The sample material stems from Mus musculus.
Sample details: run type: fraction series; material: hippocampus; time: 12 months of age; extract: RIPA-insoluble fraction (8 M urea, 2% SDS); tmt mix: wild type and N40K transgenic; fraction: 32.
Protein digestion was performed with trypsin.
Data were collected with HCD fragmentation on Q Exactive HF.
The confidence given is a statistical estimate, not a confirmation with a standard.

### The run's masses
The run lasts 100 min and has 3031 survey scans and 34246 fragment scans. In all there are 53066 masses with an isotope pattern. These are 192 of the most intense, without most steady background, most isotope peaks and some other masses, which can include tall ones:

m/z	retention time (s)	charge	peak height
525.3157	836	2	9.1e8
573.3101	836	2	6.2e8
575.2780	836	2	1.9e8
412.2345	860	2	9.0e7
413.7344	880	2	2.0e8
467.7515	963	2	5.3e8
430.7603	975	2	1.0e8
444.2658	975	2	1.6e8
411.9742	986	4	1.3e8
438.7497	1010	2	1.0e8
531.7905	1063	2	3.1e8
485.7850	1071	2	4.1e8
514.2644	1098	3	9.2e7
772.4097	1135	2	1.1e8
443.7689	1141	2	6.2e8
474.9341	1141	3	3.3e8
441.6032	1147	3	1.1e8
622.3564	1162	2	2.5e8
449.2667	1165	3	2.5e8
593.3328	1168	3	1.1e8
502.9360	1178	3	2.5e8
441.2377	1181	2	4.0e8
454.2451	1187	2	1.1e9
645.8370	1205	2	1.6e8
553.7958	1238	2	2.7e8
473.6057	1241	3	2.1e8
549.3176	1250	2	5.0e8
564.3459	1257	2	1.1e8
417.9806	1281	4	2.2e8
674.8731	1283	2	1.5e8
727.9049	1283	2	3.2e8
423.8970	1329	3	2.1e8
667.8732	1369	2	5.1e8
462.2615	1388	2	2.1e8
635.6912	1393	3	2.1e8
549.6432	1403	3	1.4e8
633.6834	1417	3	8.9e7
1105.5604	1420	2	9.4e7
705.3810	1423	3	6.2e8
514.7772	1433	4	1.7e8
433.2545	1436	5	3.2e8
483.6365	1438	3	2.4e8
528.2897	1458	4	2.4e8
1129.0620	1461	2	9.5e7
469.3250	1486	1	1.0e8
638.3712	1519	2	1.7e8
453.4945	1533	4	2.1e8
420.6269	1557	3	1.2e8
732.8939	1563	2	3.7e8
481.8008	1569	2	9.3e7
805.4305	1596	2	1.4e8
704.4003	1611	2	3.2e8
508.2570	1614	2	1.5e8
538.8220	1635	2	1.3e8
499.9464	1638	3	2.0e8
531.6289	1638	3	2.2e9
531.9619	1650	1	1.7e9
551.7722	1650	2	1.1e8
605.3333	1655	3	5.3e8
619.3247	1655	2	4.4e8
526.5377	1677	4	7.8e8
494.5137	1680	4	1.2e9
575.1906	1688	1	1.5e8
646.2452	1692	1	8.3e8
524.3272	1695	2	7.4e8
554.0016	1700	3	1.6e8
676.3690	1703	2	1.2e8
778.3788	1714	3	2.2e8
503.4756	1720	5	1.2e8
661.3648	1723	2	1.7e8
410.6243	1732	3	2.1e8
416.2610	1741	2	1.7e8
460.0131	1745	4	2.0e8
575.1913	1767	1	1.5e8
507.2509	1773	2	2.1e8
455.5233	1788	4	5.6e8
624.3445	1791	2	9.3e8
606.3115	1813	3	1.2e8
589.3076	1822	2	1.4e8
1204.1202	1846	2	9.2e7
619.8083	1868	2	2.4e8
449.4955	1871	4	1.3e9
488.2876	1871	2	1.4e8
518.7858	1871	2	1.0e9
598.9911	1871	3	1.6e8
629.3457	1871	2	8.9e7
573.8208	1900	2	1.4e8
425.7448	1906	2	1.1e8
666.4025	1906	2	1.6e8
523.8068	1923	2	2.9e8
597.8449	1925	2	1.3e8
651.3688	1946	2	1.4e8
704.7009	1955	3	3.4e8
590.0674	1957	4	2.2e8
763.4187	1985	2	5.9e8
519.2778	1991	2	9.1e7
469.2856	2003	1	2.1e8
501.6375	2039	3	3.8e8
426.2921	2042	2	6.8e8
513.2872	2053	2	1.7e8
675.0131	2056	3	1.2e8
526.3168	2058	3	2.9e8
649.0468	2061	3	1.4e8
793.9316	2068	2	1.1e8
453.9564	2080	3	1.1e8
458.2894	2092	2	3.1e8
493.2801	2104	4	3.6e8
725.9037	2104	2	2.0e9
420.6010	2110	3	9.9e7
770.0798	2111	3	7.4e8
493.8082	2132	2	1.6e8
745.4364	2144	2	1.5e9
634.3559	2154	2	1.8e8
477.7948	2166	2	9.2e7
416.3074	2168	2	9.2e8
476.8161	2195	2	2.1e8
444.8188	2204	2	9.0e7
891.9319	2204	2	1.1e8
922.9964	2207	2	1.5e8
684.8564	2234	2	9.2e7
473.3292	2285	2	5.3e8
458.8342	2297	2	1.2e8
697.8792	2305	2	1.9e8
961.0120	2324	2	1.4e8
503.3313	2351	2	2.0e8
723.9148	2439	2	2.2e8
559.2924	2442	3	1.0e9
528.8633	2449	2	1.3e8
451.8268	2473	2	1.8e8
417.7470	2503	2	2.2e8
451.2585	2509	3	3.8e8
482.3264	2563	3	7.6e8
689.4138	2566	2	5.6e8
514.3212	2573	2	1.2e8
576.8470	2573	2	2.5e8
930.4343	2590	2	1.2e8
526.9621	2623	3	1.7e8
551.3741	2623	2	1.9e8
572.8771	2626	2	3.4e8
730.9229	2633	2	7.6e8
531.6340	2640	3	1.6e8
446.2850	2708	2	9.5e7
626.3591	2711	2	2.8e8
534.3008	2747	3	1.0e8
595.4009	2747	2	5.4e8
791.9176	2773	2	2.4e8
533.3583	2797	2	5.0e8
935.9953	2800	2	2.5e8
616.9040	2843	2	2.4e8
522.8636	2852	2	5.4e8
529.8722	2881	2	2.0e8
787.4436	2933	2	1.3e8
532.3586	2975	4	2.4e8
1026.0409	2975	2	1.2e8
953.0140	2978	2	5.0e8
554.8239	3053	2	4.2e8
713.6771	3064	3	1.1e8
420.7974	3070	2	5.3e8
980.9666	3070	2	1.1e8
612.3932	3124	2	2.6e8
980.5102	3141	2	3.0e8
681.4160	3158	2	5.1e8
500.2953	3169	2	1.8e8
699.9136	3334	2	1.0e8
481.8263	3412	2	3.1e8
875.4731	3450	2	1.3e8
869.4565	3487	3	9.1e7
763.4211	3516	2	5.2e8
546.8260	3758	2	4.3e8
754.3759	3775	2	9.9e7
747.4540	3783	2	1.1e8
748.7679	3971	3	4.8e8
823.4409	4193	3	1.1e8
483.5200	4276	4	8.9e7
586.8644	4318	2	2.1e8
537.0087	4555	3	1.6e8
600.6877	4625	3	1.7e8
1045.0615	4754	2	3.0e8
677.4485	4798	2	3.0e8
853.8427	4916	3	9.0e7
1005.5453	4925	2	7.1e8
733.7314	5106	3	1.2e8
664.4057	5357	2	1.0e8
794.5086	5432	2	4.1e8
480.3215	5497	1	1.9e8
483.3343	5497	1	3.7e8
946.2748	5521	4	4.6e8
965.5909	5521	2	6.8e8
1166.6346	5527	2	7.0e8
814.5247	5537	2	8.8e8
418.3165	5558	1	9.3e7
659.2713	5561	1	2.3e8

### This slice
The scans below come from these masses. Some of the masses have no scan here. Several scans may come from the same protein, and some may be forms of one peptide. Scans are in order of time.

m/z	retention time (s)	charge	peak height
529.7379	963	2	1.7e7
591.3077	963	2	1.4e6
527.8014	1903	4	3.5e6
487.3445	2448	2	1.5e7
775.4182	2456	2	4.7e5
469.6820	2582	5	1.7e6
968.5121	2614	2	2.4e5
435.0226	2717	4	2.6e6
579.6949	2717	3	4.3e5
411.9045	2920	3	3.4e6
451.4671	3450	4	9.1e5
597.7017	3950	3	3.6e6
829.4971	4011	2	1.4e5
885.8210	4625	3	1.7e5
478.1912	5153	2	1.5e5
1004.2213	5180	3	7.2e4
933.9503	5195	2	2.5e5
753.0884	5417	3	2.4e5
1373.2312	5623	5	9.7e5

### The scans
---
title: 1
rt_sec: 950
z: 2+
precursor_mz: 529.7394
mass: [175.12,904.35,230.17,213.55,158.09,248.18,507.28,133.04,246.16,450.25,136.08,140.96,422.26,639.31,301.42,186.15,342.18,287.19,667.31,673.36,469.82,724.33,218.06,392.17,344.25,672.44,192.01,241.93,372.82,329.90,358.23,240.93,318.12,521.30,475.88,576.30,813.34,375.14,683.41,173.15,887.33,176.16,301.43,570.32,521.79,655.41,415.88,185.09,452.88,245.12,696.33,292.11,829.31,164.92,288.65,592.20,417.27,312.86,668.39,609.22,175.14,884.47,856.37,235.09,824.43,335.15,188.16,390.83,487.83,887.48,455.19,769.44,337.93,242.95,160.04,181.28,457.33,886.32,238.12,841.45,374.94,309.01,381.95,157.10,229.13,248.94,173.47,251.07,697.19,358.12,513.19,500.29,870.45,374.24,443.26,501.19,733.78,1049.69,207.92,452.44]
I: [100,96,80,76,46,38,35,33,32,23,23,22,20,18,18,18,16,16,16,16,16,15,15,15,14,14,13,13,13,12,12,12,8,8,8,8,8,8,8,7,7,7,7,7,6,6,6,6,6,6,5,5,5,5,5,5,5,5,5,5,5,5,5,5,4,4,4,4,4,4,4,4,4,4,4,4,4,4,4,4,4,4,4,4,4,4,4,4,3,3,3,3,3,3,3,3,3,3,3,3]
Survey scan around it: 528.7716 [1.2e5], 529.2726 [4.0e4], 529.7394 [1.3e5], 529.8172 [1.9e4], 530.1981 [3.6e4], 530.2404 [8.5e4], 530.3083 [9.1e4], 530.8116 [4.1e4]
Putative peptide: [TMT6plex]-GYGC[Carbamidomethyl]GC[Carbamidomethyl]R
How sure: 99%
Other candidates: none close
Labelled peaks:
- immonium C(cam), 133.04
- immonium Y, 136.08
- y1-NH3, 158.09
- y1, 175.12
- intact tag, 230.17
- b1, 287.19
- y2-NH3, 318.12
- y2, 335.15
- y3-NH3, 375.14
- y3, 392.17
- a2, 422.26
- b2, 450.25
- b3, 507.28
- y5-NH3, 592.20
- y5, 609.22
- a4, 639.31
- b4, 667.31
- a5, 696.33
- b5, 724.33

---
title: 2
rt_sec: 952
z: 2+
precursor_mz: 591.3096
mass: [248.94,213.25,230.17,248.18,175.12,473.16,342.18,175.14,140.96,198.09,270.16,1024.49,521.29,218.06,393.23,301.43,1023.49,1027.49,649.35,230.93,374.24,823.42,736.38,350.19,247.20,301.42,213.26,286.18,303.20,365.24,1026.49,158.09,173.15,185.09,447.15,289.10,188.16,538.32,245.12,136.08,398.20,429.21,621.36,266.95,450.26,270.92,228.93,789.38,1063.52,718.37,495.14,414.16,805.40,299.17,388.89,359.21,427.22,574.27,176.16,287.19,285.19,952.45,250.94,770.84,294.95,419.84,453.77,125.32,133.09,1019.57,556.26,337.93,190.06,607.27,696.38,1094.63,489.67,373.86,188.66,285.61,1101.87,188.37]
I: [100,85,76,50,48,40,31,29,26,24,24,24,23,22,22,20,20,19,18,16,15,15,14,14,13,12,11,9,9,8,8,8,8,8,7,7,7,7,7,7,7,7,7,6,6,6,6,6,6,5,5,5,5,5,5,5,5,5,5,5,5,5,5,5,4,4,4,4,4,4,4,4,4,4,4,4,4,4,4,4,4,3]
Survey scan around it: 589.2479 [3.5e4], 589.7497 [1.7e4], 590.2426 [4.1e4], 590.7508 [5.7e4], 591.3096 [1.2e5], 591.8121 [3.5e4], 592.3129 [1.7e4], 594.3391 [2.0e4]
Putative peptide: [TMT6plex]-YQQSSPSR
How sure: 98%
Other candidates: none close
Labelled peaks:
- immonium Y, 136.08
- y1-NH3, 158.09
- y1, 175.12
- intact tag, 230.17
- y2-NH3, 245.12
- y3-NH3, 342.18
- a1, 365.24
- b1, 393.23
- y4-NH3, 429.21
- b2, 521.29
- a3, 621.36
- b3, 649.35
- b4-H2O, 718.37
- b4, 736.38
- y7, 789.38
- b5-H2O, 805.40
- b5, 823.42

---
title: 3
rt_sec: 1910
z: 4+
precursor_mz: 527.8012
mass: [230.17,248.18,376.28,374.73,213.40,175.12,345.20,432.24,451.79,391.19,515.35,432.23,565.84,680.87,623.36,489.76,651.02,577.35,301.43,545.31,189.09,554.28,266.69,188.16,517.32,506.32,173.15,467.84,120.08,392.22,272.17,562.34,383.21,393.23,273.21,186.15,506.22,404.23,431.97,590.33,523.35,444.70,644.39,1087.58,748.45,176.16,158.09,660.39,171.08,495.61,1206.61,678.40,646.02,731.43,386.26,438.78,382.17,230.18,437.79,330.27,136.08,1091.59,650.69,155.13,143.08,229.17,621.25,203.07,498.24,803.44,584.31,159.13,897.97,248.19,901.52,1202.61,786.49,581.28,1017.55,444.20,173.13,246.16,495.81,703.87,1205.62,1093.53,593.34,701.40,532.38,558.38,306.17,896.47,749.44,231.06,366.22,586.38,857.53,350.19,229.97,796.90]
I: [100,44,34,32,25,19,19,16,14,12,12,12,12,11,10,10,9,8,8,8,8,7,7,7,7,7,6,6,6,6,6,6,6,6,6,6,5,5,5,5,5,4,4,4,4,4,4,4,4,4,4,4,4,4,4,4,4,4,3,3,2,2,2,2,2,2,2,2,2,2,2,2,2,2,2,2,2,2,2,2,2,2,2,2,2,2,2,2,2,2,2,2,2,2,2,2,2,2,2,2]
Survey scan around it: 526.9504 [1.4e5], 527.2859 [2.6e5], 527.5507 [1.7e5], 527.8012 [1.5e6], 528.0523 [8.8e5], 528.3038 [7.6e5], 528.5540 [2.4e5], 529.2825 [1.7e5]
Putative peptide: [TMT6plex]-DSIK[TMT6plex]LDDDSERK[TMT6plex]
How sure: 99%
Other candidates: none close
Labelled peaks:
- intact tag, 230.17
- y2++, 266.69
- b1, 345.20
- y4-NH3++, 366.22
- y4++, 374.73
- y1, 376.28
- a2, 404.23
- b2, 432.23
- y5++, 432.24
- b4++, 451.79
- y6++, 489.76
- y2-NH3, 515.35
- a3, 517.32
- y2, 532.38
- b3, 545.31
- int SIK[TMT6plex], 558.38
- b6++, 565.84
- int K[TMT6plex]LD, 586.38
- b7++, 623.36
- y3-NH3, 644.39
- b8++, 680.87
- int K[TMT6plex]LDD, 701.40
- y4-NH3, 731.43
- y4, 748.45
- y7, 1093.53
- y8, 1206.61

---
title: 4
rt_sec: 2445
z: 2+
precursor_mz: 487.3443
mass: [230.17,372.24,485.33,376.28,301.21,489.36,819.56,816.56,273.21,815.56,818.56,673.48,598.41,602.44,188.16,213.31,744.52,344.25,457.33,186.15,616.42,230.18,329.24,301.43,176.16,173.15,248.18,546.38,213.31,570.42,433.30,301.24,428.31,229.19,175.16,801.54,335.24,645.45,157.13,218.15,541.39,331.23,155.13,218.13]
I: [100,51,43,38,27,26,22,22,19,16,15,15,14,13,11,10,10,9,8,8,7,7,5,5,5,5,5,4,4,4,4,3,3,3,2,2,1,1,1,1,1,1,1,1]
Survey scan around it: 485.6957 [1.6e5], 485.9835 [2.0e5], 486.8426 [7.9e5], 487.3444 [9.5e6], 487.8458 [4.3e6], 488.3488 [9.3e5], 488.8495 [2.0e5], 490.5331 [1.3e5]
Putative peptide: unassigned

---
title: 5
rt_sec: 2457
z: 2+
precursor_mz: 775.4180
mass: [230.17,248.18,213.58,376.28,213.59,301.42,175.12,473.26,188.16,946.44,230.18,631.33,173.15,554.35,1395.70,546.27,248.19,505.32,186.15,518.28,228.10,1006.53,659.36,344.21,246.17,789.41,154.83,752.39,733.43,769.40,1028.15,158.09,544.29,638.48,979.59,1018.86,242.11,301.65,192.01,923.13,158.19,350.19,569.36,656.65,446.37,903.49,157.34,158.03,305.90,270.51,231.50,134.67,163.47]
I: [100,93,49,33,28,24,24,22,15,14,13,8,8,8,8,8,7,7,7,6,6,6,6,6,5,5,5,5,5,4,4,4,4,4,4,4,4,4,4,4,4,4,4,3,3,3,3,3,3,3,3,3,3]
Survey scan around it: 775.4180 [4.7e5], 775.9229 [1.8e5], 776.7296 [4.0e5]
Putative peptide: [TMT6plex]-GGEASWEVEK[TMT6plex]
How sure: 99%
Other candidates: none close
Labelled peaks:
- intact tag, 230.17
- b2, 344.21
- y1, 376.28
- b3, 473.26
- y2, 505.32
- b4, 544.29
- b5, 631.33
- y4, 733.43
- b7, 946.44
- y6, 1006.53

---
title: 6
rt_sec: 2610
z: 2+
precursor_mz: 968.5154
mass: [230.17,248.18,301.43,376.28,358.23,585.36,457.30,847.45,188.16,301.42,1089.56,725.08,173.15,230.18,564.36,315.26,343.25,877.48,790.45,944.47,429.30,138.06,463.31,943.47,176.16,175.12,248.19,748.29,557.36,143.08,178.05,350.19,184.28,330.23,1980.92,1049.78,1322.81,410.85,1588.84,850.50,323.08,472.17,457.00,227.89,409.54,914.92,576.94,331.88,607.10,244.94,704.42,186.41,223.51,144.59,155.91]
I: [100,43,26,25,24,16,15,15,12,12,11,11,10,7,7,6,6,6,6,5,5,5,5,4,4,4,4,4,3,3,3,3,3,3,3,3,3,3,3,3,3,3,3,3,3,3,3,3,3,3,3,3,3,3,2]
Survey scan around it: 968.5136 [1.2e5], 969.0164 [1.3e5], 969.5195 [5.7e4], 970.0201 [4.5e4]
Putative peptide: [TMT6plex]-QVQFDPDSPETSK[TMT6plex]
How sure: 90%
Other candidates: none close
Labelled peaks:
- intact tag, 230.17
- a1, 330.23
- b1, 358.23
- y1, 376.28
- a2, 429.30
- b2, 457.30
- y2, 463.31
- a3, 557.36
- y3, 564.36
- b3, 585.36
- y5, 790.45
- b5, 847.45
- y6, 877.48
- y8, 1089.56

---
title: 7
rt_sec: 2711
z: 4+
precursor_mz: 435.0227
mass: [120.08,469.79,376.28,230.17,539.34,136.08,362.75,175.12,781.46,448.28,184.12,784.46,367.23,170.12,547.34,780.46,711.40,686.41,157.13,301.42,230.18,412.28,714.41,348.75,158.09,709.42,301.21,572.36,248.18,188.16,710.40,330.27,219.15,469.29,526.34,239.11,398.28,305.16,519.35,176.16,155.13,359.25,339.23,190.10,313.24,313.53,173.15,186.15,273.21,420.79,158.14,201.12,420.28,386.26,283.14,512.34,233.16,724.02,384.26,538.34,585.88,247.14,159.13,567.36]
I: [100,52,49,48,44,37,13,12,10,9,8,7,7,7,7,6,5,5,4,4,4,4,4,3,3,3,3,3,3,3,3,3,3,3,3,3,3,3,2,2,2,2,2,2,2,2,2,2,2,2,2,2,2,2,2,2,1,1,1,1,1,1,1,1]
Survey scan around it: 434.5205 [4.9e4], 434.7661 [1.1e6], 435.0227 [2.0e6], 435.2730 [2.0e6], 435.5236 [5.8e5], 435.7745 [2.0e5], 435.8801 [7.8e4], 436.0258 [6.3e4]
Putative peptide: [TMT6plex]-HK[TMT6plex]VDLFYK[TMT6plex]
How sure: 99%
Other candidates: none close
Labelled peaks:
- immonium F, 120.08
- immonium Y, 136.08
- b1++, 184.12
- intact tag, 230.17
- b4+++, 313.53
- a1, 339.23
- y1-NH3, 359.25
- b2++, 362.75
- b1, 367.23
- y1, 376.28
- b3++, 412.28
- b4++, 469.79
- b5++, 526.34
- y2, 539.34
- int K[TMT6plex]VD, 572.36
- y3, 686.41

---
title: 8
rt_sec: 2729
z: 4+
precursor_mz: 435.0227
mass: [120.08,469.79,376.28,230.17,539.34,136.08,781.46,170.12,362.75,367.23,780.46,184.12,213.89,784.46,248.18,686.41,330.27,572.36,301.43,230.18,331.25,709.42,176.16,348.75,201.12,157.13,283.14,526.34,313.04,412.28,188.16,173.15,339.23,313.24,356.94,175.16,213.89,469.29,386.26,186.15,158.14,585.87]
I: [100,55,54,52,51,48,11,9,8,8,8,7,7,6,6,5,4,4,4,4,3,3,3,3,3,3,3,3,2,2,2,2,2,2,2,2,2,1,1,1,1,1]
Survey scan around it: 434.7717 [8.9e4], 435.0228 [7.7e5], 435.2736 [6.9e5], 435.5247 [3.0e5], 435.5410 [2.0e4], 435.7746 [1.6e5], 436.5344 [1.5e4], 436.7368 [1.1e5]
Same precursor as scan 7 and at about the same time. The peaks in common include that scan's b1++, b2++, b3++, b4++, b5++, y1, y2 and y3.
Putative peptide: [TMT6plex]-HK[TMT6plex]VDLFYK[TMT6plex]
How sure: 99%
Other candidates: none close
Labelled peaks:
- immonium F, 120.08
- immonium Y, 136.08
- b1++, 184.12
- intact tag, 230.17
- a1, 339.23
- b2++, 362.75
- b1, 367.23
- y1, 376.28
- b3++, 412.28
- b4++, 469.79
- b5++, 526.34
- y2, 539.34
- int K[TMT6plex]VD, 572.36
- y3, 686.41

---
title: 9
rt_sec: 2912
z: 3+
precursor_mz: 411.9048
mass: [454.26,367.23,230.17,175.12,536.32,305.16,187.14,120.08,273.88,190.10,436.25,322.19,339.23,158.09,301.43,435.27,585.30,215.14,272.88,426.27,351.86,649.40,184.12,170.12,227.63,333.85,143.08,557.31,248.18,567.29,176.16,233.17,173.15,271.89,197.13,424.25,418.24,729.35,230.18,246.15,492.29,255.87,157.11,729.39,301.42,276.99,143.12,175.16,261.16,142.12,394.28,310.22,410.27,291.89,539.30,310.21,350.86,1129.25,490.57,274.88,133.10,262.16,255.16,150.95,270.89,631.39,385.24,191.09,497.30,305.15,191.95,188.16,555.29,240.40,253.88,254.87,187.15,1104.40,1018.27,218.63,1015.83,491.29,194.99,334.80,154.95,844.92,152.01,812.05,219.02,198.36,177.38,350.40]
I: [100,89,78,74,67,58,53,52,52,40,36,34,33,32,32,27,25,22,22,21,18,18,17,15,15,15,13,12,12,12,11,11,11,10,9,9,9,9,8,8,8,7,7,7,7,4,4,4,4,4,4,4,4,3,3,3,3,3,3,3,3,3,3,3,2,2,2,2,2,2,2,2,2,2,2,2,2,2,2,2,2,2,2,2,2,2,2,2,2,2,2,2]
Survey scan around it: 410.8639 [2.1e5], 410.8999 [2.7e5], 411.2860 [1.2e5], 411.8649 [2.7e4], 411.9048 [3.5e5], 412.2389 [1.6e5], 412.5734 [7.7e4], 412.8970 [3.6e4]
Putative peptide: [TMT6plex]-HSMLTIFR
How sure: 99%
Other candidates: none close
Labelled peaks:
- immonium F, 120.08
- y1-H2O, 157.11
- y1-NH3, 158.09
- y1, 175.12
- b1++, 184.12
- int LT-CO, 187.14
- int LT-H2O, 197.13
- int LT, 215.14
- b2-H2O++, 218.63
- b2++, 227.63
- intact tag, 230.17
- int IF-CO, 233.17
- int IF, 261.16
- y2-NH3, 305.16
- y2, 322.19
- a1, 339.23
- b1, 367.23
- y3-NH3, 418.24
- a2, 426.27
- y3, 435.27
- b2-H2O, 436.25
- b2, 454.26
- y4, 536.32
- a3, 557.31
- b3-H2O, 567.29
- b3, 585.30
- y5-H2O, 631.39
- y5, 649.40

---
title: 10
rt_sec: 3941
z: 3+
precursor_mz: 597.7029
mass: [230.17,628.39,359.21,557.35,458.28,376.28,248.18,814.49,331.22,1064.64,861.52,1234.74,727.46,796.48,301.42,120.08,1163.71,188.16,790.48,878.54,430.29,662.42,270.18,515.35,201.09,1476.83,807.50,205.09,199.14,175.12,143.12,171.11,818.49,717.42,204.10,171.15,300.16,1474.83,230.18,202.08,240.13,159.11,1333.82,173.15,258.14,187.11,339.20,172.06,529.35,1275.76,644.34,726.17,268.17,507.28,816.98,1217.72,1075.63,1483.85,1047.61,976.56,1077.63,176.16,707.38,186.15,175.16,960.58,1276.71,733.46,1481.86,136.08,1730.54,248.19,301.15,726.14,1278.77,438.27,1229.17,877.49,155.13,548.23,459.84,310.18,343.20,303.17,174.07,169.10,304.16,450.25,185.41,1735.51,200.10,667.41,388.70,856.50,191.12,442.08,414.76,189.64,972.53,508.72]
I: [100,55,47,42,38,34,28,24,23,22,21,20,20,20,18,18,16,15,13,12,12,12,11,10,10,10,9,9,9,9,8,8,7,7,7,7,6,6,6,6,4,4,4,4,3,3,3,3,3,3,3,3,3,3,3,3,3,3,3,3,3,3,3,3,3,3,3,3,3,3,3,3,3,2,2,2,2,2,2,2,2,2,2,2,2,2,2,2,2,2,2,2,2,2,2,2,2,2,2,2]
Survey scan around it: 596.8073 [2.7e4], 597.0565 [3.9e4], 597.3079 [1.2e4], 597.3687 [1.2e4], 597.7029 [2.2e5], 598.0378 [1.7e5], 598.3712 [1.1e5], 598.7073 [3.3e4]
Putative peptide: [TMT6plex]-EVVAVSVAGAFRK[TMT6plex]
How sure: 99%
Other candidates: none close
Labelled peaks:
- immonium F, 120.08
- int VA-CO, 143.12
- int VS-CO, 159.11
- int VS-H2O, 169.10
- int VA, 171.11
- int VV-CO, 171.15
- int VS, 187.11
- int VV, 199.14
- int AGA, 200.10
- intact tag, 230.17
- int AVS-H2O, 240.13
- int AVS, 258.14
- int VVA, 270.18
- a1, 331.22
- b1, 359.21
- y1, 376.28
- a2, 430.29
- b2, 458.28
- y2-NH3, 515.35
- a3, 529.35
- b3, 557.35
- b4, 628.39
- y3-NH3, 662.42
- y11++, 667.41
- b5, 727.46
- y4-NH3, 733.46
- y5-NH3, 790.48
- b6-H2O, 796.48
- y5, 807.50
- b6, 814.49
- y6-NH3, 861.52
- y6, 878.54
- y7-NH3, 960.58
- y8-NH3, 1047.61
- y8, 1064.64
- y9, 1163.71
- y10-NH3, 1217.72
- y10, 1234.74
- y11, 1333.82

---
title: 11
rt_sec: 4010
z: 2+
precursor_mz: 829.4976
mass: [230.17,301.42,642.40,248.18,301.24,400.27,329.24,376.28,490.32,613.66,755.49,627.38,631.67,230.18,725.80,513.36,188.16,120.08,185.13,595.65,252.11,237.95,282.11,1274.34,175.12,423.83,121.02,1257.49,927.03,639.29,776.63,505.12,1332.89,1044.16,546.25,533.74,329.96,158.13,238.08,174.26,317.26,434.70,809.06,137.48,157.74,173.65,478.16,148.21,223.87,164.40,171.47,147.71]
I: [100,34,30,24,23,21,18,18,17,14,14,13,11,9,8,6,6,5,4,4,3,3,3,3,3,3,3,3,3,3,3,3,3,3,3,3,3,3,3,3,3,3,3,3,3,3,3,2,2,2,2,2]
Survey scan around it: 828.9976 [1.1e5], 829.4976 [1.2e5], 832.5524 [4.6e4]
Putative peptide: [TMT6plex]-VALEIFQHNK[TMT6plex] isolated at M+1
How sure: 99%
Other candidates: none close
Labelled peaks:
- immonium F, 120.08
- intact tag, 230.17
- a1, 301.24
- b1, 329.24
- y1, 376.28
- b2, 400.27
- y2, 490.32
- b3, 513.36
- y3, 627.38
- b4, 642.40
- b5, 755.49

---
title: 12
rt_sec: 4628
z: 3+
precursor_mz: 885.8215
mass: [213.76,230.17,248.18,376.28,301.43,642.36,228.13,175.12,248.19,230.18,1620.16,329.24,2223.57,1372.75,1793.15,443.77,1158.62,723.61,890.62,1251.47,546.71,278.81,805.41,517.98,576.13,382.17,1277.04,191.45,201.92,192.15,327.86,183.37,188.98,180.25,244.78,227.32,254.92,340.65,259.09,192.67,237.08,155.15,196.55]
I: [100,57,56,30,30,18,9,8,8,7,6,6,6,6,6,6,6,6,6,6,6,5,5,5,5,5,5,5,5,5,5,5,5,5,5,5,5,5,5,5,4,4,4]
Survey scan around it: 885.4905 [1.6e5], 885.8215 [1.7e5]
Putative peptide: not identified

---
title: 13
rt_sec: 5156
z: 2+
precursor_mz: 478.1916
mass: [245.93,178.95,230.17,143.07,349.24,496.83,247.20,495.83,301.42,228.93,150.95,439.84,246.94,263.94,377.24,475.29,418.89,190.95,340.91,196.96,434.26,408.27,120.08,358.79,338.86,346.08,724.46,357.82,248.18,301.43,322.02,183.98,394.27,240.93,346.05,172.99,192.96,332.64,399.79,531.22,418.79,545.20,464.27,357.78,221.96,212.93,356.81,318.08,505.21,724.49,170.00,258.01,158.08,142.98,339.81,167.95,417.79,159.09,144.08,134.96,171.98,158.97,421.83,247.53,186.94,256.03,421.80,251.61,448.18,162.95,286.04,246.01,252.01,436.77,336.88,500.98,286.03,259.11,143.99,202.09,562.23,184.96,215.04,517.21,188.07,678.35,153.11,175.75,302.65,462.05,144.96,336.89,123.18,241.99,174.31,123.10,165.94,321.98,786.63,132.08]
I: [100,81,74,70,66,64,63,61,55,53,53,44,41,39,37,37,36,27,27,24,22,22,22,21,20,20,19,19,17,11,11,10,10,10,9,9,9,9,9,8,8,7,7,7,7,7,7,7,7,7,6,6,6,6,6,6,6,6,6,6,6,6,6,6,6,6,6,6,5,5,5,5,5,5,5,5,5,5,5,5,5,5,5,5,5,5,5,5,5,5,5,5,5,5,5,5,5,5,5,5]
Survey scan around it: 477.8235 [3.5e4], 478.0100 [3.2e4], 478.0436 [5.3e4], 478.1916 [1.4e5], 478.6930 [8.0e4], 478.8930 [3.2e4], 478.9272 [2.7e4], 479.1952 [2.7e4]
Putative peptide: unidentified

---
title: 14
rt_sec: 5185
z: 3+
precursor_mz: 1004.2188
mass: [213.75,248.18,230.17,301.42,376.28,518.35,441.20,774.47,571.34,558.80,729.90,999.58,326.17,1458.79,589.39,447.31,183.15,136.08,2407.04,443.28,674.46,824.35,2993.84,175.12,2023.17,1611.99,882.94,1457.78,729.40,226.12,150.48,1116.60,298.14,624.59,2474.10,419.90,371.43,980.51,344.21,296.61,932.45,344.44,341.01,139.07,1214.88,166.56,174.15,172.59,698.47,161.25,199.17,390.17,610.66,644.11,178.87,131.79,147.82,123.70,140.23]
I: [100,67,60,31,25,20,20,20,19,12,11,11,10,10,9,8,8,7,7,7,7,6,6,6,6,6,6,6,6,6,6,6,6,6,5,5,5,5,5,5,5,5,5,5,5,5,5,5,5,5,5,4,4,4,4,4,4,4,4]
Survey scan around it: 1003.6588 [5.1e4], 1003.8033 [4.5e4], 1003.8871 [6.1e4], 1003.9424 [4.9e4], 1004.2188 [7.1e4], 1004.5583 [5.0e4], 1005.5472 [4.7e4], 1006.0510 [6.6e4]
Putative peptide: unidentified

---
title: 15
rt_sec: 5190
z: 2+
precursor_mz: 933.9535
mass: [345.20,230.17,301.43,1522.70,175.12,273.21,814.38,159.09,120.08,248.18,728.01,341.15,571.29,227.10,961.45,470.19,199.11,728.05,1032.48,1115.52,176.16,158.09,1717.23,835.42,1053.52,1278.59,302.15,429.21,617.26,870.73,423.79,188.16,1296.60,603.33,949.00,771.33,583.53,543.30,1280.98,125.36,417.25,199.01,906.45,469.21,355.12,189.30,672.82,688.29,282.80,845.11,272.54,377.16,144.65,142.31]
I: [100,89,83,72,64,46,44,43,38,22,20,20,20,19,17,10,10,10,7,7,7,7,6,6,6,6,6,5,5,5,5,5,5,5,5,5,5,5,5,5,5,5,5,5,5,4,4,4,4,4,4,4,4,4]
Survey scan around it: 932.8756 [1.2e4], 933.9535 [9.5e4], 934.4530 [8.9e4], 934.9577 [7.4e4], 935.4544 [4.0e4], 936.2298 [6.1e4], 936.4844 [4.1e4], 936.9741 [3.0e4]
Putative peptide: [TMT6plex]-DPENEFATMWIER
How sure: 99%
Other candidates: none close
Labelled peaks:
- immonium F, 120.08
- y1-NH3, 158.09
- immonium W, 159.09
- y1, 175.12
- int PE-CO, 199.11
- int PE, 227.10
- intact tag, 230.17
- int PEN, 341.15
- b1, 345.20
- y3, 417.25
- int WIE, 429.21
- int PENE, 470.19
- a3, 543.30
- b3, 571.29
- y4, 603.33
- int PENEF, 617.26
- int PENEFA, 688.29
- b5, 814.38
- y6, 835.42
- y7, 906.45
- b6, 961.45
- b7, 1032.48
- y8, 1053.52
- b8-H2O, 1115.52
- y10-H2O, 1278.59
- y10, 1296.60
- y12, 1522.70

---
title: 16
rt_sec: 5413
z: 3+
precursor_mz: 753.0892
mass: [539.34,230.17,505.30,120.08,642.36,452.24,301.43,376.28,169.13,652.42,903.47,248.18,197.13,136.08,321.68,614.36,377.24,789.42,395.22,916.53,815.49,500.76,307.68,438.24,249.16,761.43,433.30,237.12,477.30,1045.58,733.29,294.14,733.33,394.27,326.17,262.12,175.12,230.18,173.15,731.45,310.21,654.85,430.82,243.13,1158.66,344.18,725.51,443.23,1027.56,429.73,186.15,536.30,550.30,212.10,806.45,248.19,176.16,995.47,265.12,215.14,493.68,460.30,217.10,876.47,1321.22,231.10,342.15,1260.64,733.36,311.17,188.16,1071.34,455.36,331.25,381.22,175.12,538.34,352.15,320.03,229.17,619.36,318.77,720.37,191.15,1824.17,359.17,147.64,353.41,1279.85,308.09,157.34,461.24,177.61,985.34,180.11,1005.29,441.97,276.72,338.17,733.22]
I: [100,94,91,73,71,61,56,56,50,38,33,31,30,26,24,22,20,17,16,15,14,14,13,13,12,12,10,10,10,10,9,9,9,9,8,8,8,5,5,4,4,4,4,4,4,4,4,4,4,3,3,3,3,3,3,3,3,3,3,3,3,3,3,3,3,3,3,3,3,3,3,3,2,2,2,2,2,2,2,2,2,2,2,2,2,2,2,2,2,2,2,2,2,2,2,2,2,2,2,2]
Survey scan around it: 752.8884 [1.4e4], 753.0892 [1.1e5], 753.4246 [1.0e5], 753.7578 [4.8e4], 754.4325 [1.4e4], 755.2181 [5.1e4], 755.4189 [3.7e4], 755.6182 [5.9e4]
Putative peptide: [TMT6plex]-FQHFNPVLETYIYK[TMT6plex]
How sure: 99%
Other candidates: none close
Labelled peaks:
- immonium F, 120.08
- immonium Y, 136.08
- int PV-CO, 169.13
- int PV, 197.13
- int NP, 212.10
- int LE-CO, 215.14
- intact tag, 230.17
- int ET, 231.10
- int TY-CO, 237.12
- int LE, 243.13
- int FN, 262.12
- int TY, 265.12
- int PVL, 310.21
- int NPV, 311.17
- b3++, 321.68
- int LET-H2O, 326.17
- int LET, 344.18
- int FNP, 359.17
- y1, 376.28
- b1, 377.24
- b4++, 395.22
- b5-H2O++, 443.23
- b5++, 452.24
- a2, 477.30
- b6++, 500.76
- b2, 505.30
- y2, 539.34
- b7++, 550.30
- a3, 614.36
- b3, 642.36
- y3, 652.42
- a4, 761.43
- b4, 789.42
- y4, 815.49
- b5, 903.47
- y5, 916.53
- y6-H2O, 1027.56
- y6, 1045.58
- y7, 1158.66

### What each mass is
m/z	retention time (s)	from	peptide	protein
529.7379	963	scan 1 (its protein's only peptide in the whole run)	[TMT6plex]-GYGC[Carbamidomethyl]GC[Carbamidomethyl]R	Krtap19-1 (or a close relative), a contaminant (rests on one peptide)
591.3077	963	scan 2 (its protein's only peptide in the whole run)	[TMT6plex]-YQQSSPSR	RIKEN cDNA D430041D05 gene (A0A2R8VKG2) (rests on one peptide)
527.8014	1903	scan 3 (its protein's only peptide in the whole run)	[TMT6plex]-DSIK[TMT6plex]LDDDSERK[TMT6plex]	Cand1 (rests on one peptide)
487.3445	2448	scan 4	unassigned	-
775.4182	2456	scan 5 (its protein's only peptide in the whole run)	[TMT6plex]-GGEASWEVEK[TMT6plex]	Palm3 (rests on one peptide)
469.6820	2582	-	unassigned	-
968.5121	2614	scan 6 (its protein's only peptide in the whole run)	[TMT6plex]-QVQFDPDSPETSK[TMT6plex]	Map3k3 (rests on one peptide)
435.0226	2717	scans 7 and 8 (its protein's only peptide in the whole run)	[TMT6plex]-HK[TMT6plex]VDLFYK[TMT6plex]	Dock3 (rests on one peptide)
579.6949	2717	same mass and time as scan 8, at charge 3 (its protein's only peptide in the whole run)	[TMT6plex]-HK[TMT6plex]VDLFYK[TMT6plex]	Dock3 (rests on one peptide)
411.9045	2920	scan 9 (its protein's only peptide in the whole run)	[TMT6plex]-HSMLTIFR	Agpat1 (rests on one peptide)
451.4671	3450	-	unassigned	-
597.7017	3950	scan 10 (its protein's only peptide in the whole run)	[TMT6plex]-EVVAVSVAGAFRK[TMT6plex]	Atl1 (rests on one peptide)
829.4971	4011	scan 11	[TMT6plex]-VALEIFQHNK[TMT6plex] isolated at M+1	Mrpl39
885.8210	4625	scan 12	unassigned	-
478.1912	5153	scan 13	unassigned	-
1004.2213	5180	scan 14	unassigned	-
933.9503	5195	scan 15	[TMT6plex]-DPENEFATMWIER	Dock5
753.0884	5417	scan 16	[TMT6plex]-FQHFNPVLETYIYK[TMT6plex]	Dock5
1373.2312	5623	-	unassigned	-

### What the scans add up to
- Scans 15 and 16: 2 peptides of Dedicator of cytokinesis protein 5 (Dock5, B2RY04). These scans cover residues 709-722 and 1474-1486 of its 1868 residues.